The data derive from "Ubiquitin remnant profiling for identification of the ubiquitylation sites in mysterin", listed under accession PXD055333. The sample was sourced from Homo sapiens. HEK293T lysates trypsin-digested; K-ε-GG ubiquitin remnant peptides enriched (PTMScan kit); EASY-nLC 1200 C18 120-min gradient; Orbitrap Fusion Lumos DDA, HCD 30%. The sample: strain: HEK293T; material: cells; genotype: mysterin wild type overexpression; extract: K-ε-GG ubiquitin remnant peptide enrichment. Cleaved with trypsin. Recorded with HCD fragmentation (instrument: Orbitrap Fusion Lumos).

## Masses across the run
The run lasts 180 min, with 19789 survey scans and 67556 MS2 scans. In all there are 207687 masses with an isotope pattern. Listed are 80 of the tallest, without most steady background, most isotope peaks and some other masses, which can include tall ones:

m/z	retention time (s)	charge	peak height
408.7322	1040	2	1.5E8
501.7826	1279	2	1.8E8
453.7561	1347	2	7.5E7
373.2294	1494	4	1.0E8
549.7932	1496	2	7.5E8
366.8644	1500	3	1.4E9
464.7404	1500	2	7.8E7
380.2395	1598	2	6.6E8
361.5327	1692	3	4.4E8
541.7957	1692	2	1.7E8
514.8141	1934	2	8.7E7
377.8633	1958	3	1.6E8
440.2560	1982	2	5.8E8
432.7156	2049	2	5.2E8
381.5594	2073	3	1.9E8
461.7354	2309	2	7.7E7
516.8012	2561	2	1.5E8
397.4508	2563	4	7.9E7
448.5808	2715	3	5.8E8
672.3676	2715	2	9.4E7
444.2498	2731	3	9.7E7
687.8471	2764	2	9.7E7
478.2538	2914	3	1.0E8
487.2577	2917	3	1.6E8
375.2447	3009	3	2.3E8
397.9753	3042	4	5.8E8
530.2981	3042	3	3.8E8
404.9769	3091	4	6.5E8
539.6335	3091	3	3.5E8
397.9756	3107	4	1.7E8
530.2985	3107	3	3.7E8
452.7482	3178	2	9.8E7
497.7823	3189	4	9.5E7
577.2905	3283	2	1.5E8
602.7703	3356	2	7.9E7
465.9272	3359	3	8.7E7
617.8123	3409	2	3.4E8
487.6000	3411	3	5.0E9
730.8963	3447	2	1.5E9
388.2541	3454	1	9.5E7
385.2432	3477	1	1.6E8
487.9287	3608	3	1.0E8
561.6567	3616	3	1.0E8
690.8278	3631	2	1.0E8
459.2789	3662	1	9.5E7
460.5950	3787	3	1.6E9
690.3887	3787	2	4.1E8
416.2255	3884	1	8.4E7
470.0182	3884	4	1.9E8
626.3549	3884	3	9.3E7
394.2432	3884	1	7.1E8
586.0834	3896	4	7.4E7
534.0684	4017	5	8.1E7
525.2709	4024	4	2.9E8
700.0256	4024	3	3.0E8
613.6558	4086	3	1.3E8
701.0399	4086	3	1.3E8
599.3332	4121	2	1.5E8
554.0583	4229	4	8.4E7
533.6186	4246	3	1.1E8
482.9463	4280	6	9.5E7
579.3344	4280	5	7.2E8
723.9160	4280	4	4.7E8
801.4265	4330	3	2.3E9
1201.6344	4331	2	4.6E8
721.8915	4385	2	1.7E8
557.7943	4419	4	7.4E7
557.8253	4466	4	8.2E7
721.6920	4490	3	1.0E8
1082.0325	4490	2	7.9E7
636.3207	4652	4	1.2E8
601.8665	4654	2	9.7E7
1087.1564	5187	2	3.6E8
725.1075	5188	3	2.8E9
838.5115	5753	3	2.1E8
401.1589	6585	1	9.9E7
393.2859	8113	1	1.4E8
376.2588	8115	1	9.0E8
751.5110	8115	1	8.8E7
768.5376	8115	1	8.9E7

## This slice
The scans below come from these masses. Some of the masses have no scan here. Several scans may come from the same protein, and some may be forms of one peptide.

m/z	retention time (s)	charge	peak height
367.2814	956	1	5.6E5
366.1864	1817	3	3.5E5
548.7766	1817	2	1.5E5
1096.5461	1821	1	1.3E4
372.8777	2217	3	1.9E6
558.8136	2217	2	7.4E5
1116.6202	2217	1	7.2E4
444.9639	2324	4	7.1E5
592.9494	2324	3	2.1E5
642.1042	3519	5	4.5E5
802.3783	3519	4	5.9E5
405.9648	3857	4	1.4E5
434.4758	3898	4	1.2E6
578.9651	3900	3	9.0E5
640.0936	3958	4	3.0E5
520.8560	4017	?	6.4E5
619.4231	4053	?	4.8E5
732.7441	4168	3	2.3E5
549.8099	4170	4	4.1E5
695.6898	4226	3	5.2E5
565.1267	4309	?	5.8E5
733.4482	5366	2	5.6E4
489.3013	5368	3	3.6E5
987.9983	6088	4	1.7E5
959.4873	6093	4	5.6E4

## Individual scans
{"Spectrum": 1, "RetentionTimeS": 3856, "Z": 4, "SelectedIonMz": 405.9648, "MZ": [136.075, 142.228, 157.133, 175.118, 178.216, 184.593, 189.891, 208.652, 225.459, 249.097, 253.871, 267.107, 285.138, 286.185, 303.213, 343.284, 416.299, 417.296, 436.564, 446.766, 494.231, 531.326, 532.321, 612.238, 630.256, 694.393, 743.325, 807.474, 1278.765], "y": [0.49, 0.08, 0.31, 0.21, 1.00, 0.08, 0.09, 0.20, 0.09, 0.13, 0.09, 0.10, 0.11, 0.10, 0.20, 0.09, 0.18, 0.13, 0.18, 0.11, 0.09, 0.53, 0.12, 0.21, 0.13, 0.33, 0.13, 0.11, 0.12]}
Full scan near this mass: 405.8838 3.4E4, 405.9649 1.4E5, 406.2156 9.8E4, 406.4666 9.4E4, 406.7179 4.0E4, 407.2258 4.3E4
Labelled peaks:
* 175.12 = y1
* 303.21 = y2
* 416.30 = y3
* 208.65 = y3^2
* 531.33 = y4
* 694.39 = y5
* 807.47 = y6
* 436.56 = y10^3
* 286.19 = y2-NH3
* 157.13 = a2
* 249.10 = int(EH-H2O)
* 267.11 = int(EH)
* 285.14 = int(HF)
* 136.08 = Y immonium
Sequence: ALEHFTDLYDIKR
Conf.: near certain

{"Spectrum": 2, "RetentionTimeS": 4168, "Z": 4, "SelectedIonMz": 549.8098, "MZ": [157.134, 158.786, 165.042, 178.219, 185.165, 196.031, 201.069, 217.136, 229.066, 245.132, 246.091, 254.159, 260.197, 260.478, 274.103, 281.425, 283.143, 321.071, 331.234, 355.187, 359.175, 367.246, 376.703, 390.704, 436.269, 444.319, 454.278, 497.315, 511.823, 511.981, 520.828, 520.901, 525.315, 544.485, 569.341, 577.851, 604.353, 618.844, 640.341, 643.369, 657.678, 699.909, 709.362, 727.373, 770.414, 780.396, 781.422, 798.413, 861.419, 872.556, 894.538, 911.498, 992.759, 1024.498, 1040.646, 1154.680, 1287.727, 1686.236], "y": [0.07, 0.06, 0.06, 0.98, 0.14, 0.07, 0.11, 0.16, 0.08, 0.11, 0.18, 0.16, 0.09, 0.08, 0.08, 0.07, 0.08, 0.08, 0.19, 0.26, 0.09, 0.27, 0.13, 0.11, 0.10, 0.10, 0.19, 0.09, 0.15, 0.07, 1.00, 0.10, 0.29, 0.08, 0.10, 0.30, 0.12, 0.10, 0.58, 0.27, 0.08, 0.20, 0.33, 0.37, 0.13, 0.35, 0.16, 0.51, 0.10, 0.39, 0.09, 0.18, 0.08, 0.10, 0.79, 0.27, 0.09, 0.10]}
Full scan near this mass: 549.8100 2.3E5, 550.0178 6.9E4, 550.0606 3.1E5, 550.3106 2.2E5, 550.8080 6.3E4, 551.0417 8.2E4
Labelled peaks:
* 260.20 = y2
* 331.23 = y3
* 444.32 = y4
* 872.56 = y7
* 1040.65 = y9
* 520.83 = y9^2
* 1154.68 = y10
* 577.85 = y10^2
* 643.37 = y11^2
* 699.91 = y12^2
* 254.16 = b2
* 367.25 = b3
* 454.28 = b4
* 525.32 = b5
* 640.34 = b6
* 727.37 = b7
* 798.41 = b8
* 911.50 = b9
* 511.82 = y9-H2O^2
* 569.34 = y10-NH3^2
* 436.27 = b4-H2O
* 709.36 = b7-H2O
* 355.19 = b7-H2O^2
* 780.40 = b8-H2O
* 390.70 = b8-H2O^2
* 770.41 = a8
* 217.14 = int(IM-CO)
* 245.13 = int(IM)
* 246.09 = int(MN)
* 274.10 = int(SAD)
* 283.14 = int(NPA)
* 359.18 = int(IMN)
Sequence: RPISADSAIMNPASK[GG]VIALK
Conf.: near certain

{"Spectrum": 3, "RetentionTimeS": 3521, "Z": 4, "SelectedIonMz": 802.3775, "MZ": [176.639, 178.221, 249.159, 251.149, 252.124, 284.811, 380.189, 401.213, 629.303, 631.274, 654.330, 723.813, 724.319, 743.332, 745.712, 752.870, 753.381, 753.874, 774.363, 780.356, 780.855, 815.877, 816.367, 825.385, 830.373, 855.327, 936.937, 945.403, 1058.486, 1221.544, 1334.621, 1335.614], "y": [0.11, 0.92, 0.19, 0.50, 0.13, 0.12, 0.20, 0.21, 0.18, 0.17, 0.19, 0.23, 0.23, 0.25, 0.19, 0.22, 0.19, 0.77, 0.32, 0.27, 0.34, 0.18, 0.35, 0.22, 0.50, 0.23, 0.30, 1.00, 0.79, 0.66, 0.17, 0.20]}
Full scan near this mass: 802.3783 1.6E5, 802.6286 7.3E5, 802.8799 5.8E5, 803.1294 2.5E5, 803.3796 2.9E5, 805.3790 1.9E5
Labelled peaks:
* 401.21 = y3
* 629.30 = y5
* 743.33 = y6
* 830.37 = y7
* 945.40 = y8
* 1058.49 = y9
* 1221.54 = y10
* 1334.62 = y11
* 251.15 = b2
* 380.19 = b3
* 855.33 = b7
* 631.27 = b11^2
* 723.81 = b13^2
* 780.36 = b14^2
* 815.88 = b15^2
* 936.94 = b16^2
* 724.32 = b13^2 isotope
* 780.86 = b14^2 isotope
* 1335.61 = y11 isotope
Sequence: IHEGC[Carbamidomethyl]EEPATHNALAK[GG]IYIDSNNNPER
Conf.: near certain

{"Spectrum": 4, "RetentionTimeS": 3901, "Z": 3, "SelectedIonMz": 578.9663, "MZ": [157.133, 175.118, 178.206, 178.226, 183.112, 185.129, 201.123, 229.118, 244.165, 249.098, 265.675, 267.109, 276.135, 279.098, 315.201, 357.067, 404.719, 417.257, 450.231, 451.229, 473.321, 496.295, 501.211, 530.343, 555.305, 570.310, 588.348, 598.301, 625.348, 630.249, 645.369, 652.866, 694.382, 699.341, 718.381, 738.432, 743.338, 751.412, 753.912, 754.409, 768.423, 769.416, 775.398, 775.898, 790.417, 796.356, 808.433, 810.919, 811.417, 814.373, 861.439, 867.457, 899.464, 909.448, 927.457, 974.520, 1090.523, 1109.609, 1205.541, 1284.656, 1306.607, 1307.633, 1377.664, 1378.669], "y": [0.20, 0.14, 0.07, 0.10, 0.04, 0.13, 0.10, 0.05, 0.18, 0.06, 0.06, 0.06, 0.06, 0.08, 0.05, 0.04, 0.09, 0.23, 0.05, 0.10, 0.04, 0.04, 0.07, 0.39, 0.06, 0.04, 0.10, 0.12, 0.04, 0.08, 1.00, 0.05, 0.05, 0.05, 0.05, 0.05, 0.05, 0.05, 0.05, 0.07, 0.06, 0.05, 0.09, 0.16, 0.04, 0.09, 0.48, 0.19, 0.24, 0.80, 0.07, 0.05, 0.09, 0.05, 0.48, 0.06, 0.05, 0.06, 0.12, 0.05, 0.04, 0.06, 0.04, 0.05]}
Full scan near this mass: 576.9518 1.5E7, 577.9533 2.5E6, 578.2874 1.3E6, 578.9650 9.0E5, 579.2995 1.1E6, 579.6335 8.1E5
Against scan 1, the neutral mass is about 114.05 Da heavier. Shared peaks include scan 1's y1. Moved by the same mass, divided by the ion's charge: scan 1's y2 to 417.26, y3 to 530.34, y3^2 to 265.68, y4 to 645.37, y5 to 808.43.
Labelled peaks:
* 175.12 = y1
* 417.26 = y2
* 530.34 = y3
* 265.68 = y3^2
* 645.37 = y4
* 808.43 = y5
* 404.72 = y5^2
* 1284.66 = y9
* 185.13 = b2
* 451.23 = b4
* 598.30 = b5
* 699.34 = b6
* 814.37 = b7
* 927.46 = b8
* 1090.52 = b9
* 1205.54 = b10
* 790.42 = y5-H2O
* 796.36 = b7-H2O
* 909.45 = b8-H2O
* 157.13 = a2
* 899.46 = a8
* 201.12 = int(DL-CO)
* 229.12 = int(DL)
* 249.10 = int(EH-H2O)
* 267.11 = int(EH)
* 279.10 = int(YD)
* 501.21 = int(HFTD)
Sequence: ALEHFTDLYDIK[GG]R
Conf.: near certain

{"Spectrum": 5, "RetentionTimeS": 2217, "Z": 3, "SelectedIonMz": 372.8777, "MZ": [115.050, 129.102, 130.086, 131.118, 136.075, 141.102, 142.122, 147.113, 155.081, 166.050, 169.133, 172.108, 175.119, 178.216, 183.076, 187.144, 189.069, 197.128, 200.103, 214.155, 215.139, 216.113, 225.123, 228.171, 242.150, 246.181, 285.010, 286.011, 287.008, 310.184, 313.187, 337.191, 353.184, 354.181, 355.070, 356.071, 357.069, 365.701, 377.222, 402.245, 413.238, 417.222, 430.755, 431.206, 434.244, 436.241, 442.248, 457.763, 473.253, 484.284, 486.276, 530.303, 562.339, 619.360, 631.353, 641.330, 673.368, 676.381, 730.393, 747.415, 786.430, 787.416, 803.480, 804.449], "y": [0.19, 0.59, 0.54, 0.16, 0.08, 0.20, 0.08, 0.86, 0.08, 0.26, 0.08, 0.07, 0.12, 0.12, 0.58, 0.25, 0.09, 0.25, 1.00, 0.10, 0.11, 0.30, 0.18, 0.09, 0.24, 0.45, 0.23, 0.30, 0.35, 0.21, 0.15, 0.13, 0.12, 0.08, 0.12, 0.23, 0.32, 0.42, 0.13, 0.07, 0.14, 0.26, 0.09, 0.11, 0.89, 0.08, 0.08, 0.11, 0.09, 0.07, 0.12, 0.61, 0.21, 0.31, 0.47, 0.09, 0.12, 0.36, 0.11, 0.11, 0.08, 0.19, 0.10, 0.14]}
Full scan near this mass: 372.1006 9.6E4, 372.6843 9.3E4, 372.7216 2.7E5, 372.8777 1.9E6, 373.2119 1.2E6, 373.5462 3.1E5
Labelled peaks:
* 147.11 = y1
* 246.18 = y2
* 377.22 = y3
* 434.24 = y4
* 676.38 = y5
* 200.10 = b2
* 313.19 = b3
* 129.10 = y1-H2O
* 130.09 = y1-NH3
* 228.17 = y2-H2O
* 787.42 = y6-NH3
* 183.08 = b2-NH3
* 172.11 = a2
* 431.21 = int(K[GG]GM)
* 484.28 = int(LQK[GG])
Sequence: AQLQK[GG]GMVK
Conf.: near certain

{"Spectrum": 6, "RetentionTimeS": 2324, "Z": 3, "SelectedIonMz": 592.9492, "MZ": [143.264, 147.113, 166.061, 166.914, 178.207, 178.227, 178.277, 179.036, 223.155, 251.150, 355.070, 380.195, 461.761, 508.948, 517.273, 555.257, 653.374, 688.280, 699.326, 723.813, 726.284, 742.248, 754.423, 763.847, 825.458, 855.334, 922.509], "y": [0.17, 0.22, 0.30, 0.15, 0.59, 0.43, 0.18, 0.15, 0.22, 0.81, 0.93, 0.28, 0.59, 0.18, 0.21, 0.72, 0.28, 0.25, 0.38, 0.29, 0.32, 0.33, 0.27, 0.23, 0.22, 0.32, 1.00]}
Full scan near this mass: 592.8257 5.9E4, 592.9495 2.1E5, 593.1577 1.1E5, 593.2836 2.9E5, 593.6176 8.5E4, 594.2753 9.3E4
Compared with scan 3, the neutral mass is about 1429.66 Da lighter. The peaks in common include scan 3's b2, b3, b7 and b13^2.
Labelled peaks:
* 147.11 = y1
* 653.37 = y6
* 754.42 = y7
* 825.46 = y8
* 922.51 = y9
* 461.76 = y9^2
* 699.33 = y13^2
* 763.85 = y14^2
* 555.26 = y15^3
* 251.15 = b2
* 380.20 = b3
* 726.28 = b6
* 855.33 = b7
* 688.28 = b12^2
* 723.81 = b13^2
* 517.27 = y10-H2O^2
* 223.16 = a2
Sequence: IHEGC[Carbamidomethyl]EEPATHNALAK
Conf.: near certain

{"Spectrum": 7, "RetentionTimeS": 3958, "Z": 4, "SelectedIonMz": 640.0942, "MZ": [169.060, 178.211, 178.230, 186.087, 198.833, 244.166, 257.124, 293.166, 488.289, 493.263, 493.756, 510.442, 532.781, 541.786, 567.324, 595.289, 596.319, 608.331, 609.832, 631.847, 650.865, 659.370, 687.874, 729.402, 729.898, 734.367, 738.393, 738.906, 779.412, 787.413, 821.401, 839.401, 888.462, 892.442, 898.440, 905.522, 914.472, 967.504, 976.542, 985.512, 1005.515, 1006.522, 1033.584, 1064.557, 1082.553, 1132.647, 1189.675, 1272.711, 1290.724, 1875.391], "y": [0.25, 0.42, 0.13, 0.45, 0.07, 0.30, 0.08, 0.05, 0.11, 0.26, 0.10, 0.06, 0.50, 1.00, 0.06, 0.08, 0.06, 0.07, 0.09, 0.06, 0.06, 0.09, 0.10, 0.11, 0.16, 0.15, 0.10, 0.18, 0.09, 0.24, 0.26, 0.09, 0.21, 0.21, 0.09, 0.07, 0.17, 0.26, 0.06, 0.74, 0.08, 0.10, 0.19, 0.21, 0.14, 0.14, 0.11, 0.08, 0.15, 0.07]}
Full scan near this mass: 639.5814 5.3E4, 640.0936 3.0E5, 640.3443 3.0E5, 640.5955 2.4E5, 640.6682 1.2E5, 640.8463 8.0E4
Labelled peaks:
* 244.17 = y2
* 488.29 = y4
* 787.41 = y7
* 888.46 = y8
* 985.51 = y9
* 493.26 = y9^2
* 1082.55 = y10
* 541.79 = y10^2
* 186.09 = b2
* 257.12 = b3
* 976.54 = b9
* 609.83 = b11^2
* 659.37 = b12^2
* 687.87 = b13^2
* 738.39 = b14^2
* 914.47 = b18^2
* 967.50 = y9-H2O
* 1064.56 = y10-H2O
* 532.78 = y10-H2O^2
* 169.06 = b2-NH3
* 595.29 = b6-H2O
* 650.87 = b12-NH3^2
* 729.40 = b14-H2O^2
* 729.90 = b14-NH3^2
Sequence: GQAGGK[GG]LHIIEVGTPPTGNQPFPK
Conf.: near certain

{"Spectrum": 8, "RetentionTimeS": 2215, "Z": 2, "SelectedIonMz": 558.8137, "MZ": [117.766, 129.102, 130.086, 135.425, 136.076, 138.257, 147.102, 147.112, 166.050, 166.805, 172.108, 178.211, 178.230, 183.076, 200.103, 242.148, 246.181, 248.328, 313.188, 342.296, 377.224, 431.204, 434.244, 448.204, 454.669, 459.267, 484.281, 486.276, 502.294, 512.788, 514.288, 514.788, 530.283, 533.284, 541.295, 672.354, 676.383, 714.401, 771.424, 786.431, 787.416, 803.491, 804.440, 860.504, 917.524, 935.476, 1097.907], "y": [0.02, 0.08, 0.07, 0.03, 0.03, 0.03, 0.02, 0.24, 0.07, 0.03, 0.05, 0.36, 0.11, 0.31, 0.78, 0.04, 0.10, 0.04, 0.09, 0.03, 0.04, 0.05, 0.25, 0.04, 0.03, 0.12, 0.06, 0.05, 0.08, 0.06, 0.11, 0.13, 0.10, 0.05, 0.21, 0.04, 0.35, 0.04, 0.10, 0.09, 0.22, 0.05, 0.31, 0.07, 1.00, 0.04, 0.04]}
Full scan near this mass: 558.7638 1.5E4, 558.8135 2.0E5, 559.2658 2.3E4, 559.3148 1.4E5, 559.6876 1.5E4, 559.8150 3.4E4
The same neutral mass as scan 5, at another charge and at about the same time. The peaks in common include scan 5's b2, b3, y1, y2, y3, y4 and y5.
Labelled peaks:
* 147.11 = y1
* 246.18 = y2
* 377.22 = y3
* 434.24 = y4
* 676.38 = y5
* 804.44 = y6
* 917.52 = y7
* 459.27 = y7^2
* 200.10 = b2
* 313.19 = b3
* 129.10 = y1-H2O
* 130.09 = y1-NH3
* 787.42 = y6-NH3
* 514.79 = y8-NH3^2
* 183.08 = b2-NH3
* 172.11 = a2
* 242.15 = int(QL)
* 431.20 = int(K[GG]GM)
Sequence: AQLQK[GG]GMVK
Conf.: near certain

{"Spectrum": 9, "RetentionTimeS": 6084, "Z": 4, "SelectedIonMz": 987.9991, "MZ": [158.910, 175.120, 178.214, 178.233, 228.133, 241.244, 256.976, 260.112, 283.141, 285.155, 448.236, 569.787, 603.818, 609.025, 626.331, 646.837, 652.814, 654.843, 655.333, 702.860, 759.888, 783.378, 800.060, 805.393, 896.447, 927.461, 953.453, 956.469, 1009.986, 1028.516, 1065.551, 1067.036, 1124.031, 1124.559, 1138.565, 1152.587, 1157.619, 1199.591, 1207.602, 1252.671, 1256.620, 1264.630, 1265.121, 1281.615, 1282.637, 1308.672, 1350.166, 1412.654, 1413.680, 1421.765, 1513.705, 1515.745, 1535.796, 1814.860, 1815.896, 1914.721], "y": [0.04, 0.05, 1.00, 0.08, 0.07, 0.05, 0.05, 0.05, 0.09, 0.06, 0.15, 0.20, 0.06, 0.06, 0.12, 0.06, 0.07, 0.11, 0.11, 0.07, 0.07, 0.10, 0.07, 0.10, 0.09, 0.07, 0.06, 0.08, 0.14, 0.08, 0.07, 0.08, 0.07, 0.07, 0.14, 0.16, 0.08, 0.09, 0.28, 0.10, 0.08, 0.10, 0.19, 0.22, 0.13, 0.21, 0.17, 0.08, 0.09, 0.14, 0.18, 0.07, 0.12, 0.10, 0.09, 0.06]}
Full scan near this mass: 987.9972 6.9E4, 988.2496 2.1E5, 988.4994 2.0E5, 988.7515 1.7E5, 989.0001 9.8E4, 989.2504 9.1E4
Labelled peaks:
* 175.12 = y1
* 448.24 = y3
* 1065.55 = y7
* 1152.59 = y8
* 1281.62 = y9
* 1412.65 = y10
* 1513.71 = y11
* 1814.86 = y14
* 1009.99 = y16^2
* 1207.60 = y20^2
* 805.39 = y20^3
* 1264.63 = y21^2
* 783.38 = b6
* 896.45 = b7
* 1138.57 = b9
* 569.79 = b9^2
* 626.33 = b10^2
* 1308.67 = b11
* 654.84 = b11^2
* 1421.77 = b12
* 1535.80 = b13
* 702.86 = b12-NH3^2
* 759.89 = b13-NH3^2
* 228.13 = int(NL)
* 283.14 = int(NPA)
* 285.16 = int(NLG)
* 1265.12 = y21^2 isotope
Sequence: FQEHLQLQNLGINPANIGFSTLTMESDK[GG]FIC[Carbamidomethyl]IR
Conf.: near certain

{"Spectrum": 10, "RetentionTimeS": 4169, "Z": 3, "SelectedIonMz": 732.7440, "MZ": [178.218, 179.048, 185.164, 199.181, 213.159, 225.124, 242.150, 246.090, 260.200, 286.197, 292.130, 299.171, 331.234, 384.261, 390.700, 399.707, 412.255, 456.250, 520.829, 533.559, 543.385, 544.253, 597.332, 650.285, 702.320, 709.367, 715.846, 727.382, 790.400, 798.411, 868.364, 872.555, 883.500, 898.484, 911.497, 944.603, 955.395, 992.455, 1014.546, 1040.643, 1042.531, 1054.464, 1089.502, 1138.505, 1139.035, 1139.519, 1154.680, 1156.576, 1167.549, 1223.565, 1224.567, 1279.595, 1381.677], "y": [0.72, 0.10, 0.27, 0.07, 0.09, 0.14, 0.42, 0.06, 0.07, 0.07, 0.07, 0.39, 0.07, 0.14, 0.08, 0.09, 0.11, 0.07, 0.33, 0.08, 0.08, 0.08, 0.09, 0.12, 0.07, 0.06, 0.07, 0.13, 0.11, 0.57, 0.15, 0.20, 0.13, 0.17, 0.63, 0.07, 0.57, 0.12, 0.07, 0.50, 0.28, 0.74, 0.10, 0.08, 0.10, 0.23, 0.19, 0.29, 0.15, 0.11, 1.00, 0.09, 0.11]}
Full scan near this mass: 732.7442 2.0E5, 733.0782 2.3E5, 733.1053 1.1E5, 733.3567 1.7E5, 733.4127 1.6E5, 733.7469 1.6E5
Same neutral mass as scan 2, at another charge and at about the same time. The peaks in common include scan 2's b8, b9, y2, y3, y7, y9, y9^2 and y10.
Labelled peaks:
* 260.20 = y2
* 331.23 = y3
* 543.39 = y5
* 872.56 = y7
* 1040.64 = y9
* 520.83 = y9^2
* 1154.68 = y10
* 727.38 = b7
* 798.41 = b8
* 399.71 = b8^2
* 911.50 = b9
* 456.25 = b9^2
* 1042.53 = b10
* 1156.58 = b11
* 709.37 = b7-H2O
* 390.70 = b8-H2O^2
* 883.50 = a9
* 1014.55 = a10
* 597.33 = int(PASK[GG]V)
Sequence: RPISADSAIMNPASK[GG]VIALK
Conf.: very likely

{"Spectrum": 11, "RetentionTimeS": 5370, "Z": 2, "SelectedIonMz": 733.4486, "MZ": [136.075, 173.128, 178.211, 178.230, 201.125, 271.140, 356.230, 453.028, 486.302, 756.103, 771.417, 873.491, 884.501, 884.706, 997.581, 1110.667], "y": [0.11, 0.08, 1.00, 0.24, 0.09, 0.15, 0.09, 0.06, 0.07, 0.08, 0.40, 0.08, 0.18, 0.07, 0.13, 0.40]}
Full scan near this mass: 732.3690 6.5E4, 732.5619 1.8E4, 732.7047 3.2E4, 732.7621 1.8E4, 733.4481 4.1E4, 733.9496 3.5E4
Labelled peaks:
* 771.42 = y6
* 884.50 = y7
* 997.58 = y8
* 1110.67 = y9
* 356.23 = b2
Sequence: LK[GG]LLLPWLEAR
Conf.: very likely

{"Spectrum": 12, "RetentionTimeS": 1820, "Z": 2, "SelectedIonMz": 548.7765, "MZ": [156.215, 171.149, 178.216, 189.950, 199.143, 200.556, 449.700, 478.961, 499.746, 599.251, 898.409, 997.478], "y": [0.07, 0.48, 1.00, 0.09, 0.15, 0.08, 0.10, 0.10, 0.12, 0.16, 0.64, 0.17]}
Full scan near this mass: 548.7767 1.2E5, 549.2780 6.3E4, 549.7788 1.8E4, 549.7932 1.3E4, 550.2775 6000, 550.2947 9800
Labelled peaks:
* 599.25 = y4
* 898.41 = y6
* 997.48 = y7
* 199.14 = b2
* 171.15 = a2
Sequence: VVGK[GG]YC[Carbamidomethyl]EK
Conf.: very likely

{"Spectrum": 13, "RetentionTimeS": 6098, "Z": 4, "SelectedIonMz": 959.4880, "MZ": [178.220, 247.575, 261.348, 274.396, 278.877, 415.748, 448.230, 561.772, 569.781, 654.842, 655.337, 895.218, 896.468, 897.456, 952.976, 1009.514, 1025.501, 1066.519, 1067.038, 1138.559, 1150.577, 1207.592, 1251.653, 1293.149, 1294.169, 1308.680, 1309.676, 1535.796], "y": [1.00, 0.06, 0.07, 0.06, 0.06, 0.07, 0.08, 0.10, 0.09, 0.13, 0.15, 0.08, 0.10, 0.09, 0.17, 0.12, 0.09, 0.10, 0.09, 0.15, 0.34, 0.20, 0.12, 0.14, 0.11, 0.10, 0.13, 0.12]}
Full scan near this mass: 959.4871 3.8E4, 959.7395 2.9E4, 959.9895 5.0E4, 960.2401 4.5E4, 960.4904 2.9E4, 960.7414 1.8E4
Against scan 9, the neutral mass is about 114.04 Da lighter. The peaks in common include scan 9's b7, b9, b9^2, b11, b11^2, b13 and y3. Shifted by that mass, divided by the ion's charge: that scan's y16^2 to 952.98, y20^2 to 1150.58, y21^2 to 1207.59.
Labelled peaks:
* 448.23 = y3
* 952.98 = y16^2
* 1009.51 = y17^2
* 1066.52 = y18^2
* 1150.58 = y20^2
* 1207.59 = y21^2
* 896.47 = b7
* 1138.56 = b9
* 569.78 = b9^2
* 1251.65 = b10
* 1308.68 = b11
* 654.84 = b11^2
* 1535.80 = b13
* 1309.68 = b11 isotope
Sequence: FQEHLQLQNLGINPANIGFSTLTMESDKFIC[Carbamidomethyl]IR
Conf.: very likely

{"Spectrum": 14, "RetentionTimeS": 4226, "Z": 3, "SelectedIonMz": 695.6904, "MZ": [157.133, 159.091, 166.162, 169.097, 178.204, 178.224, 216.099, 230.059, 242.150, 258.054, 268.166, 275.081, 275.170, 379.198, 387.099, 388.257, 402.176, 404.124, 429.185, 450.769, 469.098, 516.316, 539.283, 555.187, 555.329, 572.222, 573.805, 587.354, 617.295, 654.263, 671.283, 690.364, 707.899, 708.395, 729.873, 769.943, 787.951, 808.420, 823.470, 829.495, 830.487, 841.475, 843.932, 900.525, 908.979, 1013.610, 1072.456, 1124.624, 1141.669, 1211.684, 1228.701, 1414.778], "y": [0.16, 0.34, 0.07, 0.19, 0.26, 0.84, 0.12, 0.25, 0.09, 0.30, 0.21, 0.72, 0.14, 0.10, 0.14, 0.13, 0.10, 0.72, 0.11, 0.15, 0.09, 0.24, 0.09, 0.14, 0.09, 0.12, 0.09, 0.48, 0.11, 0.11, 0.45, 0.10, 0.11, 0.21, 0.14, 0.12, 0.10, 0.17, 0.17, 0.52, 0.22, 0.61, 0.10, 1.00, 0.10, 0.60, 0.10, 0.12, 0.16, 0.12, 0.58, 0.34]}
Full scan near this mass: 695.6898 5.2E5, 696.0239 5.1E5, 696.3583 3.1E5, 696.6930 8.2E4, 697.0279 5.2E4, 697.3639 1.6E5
Labelled peaks:
* 275.17 = y2
* 388.26 = y3
* 516.32 = y4
* 587.35 = y5
* 829.50 = y6
* 900.53 = y7
* 450.77 = y7^2
* 1013.61 = y8
* 1141.67 = y9
* 1228.70 = y10
* 1414.78 = y11
* 707.90 = y11^2
* 841.48 = y14^2
* 275.08 = b2
* 404.12 = b3
* 572.22 = b5
* 671.28 = b6
* 1072.46 = b9
* 1211.68 = y10-NH3
* 258.05 = b2-NH3
* 387.10 = b3-NH3
* 555.19 = b5-NH3
* 654.26 = b6-NH3
* 169.10 = int(PA)
* 216.10 = int(SQ)
* 242.15 = int(QL)
* 268.17 = int(PAV)
* 402.18 = int(WSQ)
* 555.33 = int(QLAK[GG])
* 159.09 = W immonium
Sequence: C[Carbamidomethyl]NEPAVWSQLAK[GG]AQLQK
Conf.: near certain

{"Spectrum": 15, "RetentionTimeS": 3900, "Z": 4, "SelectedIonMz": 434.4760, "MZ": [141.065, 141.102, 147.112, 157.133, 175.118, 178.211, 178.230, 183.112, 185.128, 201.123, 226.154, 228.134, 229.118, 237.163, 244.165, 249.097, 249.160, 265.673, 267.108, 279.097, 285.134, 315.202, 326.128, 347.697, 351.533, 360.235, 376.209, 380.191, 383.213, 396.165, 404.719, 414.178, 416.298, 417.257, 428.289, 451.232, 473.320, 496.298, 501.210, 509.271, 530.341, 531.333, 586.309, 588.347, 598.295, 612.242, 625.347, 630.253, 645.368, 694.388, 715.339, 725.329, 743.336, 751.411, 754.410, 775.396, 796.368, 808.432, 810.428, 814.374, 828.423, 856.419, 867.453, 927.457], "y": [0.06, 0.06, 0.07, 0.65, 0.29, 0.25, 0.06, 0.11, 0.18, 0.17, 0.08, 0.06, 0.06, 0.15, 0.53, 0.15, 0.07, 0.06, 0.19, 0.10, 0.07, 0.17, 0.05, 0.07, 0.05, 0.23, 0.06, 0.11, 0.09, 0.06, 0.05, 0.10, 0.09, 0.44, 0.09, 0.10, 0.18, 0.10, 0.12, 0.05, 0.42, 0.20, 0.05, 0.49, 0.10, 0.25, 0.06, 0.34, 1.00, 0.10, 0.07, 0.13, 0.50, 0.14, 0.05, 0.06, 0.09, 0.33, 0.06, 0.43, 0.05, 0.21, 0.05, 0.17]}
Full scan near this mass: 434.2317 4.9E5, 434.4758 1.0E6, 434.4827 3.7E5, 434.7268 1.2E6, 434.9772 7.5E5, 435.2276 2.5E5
The same neutral mass as scan 4, at another charge and at about the same time. Shared peaks include that scan's b8, y1, y2, y3, y3^2, y4, y5 and y5^2.
Labelled peaks:
* 175.12 = y1
* 417.26 = y2
* 530.34 = y3
* 265.67 = y3^2
* 645.37 = y4
* 808.43 = y5
* 404.72 = y5^2
* 185.13 = b2
* 451.23 = b4
* 598.30 = b5
* 814.37 = b7
* 927.46 = b8
* 796.37 = b7-H2O
* 157.13 = a2
* 380.19 = int(LEH)
* 396.17 = int(EHF-H2O)
* 414.18 = int(EHF)
* 501.21 = int(HFTD)
Sequence: ALEHFTDLYDIK[GG]R
Conf.: near certain

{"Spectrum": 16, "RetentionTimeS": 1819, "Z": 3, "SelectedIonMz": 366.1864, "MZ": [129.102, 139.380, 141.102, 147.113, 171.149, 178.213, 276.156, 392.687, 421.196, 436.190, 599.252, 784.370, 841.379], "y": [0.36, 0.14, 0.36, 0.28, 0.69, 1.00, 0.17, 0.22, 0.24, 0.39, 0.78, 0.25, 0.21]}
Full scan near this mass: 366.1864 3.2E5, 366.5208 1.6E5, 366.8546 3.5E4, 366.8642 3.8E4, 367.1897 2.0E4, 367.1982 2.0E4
Labelled peaks:
* 147.11 = y1
* 276.16 = y2
* 436.19 = y3
* 599.25 = y4
* 841.38 = y5
* 421.20 = y5^2
* 129.10 = y1-H2O
* 171.15 = a2
Sequence: VVGK[GG]YC[Carbamidomethyl]EK
Conf.: near certain

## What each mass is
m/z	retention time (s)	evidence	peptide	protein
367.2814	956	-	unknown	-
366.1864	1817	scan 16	VVGK[GG]YC[Carbamidomethyl]EK	CLTC
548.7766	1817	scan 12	VVGK[GG]YC[Carbamidomethyl]EK	CLTC
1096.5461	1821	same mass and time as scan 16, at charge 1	VVGK[GG]YC[Carbamidomethyl]EK	CLTC
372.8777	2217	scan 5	AQLQK[GG]GMVK	CLTC
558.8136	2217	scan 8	AQLQK[GG]GMVK	CLTC
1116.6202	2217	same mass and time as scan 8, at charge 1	AQLQK[GG]GMVK	CLTC
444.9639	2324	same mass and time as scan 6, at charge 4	IHEGC[Carbamidomethyl]EEPATHNALAK	CLTC
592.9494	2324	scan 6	IHEGC[Carbamidomethyl]EEPATHNALAK	CLTC
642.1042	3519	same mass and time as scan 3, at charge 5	IHEGC[Carbamidomethyl]EEPATHNALAK[GG]IYIDSNNNPER	CLTC
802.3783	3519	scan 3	IHEGC[Carbamidomethyl]EEPATHNALAK[GG]IYIDSNNNPER	CLTC
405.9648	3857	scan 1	ALEHFTDLYDIKR	CLTC
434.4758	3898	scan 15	ALEHFTDLYDIK[GG]R	CLTC
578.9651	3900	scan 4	ALEHFTDLYDIK[GG]R	CLTC
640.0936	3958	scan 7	GQAGGK[GG]LHIIEVGTPPTGNQPFPK	CLTC
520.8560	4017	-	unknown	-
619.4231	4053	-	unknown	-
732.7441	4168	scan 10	RPISADSAIMNPASK[GG]VIALK	CLTC
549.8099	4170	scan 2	RPISADSAIMNPASK[GG]VIALK	CLTC
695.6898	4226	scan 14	C[Carbamidomethyl]NEPAVWSQLAK[GG]AQLQK	CLTC
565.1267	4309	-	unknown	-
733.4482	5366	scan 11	LK[GG]LLLPWLEAR	CLTC
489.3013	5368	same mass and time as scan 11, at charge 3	LK[GG]LLLPWLEAR	CLTC
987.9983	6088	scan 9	FQEHLQLQNLGINPANIGFSTLTMESDK[GG]FIC[Carbamidomethyl]IR	CLTC
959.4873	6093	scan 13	FQEHLQLQNLGINPANIGFSTLTMESDKFIC[Carbamidomethyl]IR	CLTC

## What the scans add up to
- Scans 1, 2, 3, 4, 5, 6, 7, 8, 9, 10, 11, 12, 13, 14, 15 and 16: 10 peptides of Clathrin heavy chain 1 (CLTC, Q00610). These scans cover residues 9-41, 64-83, 222-245, 626-638, 855-892, 904-911 and 1102-1122 of its 1675 residues.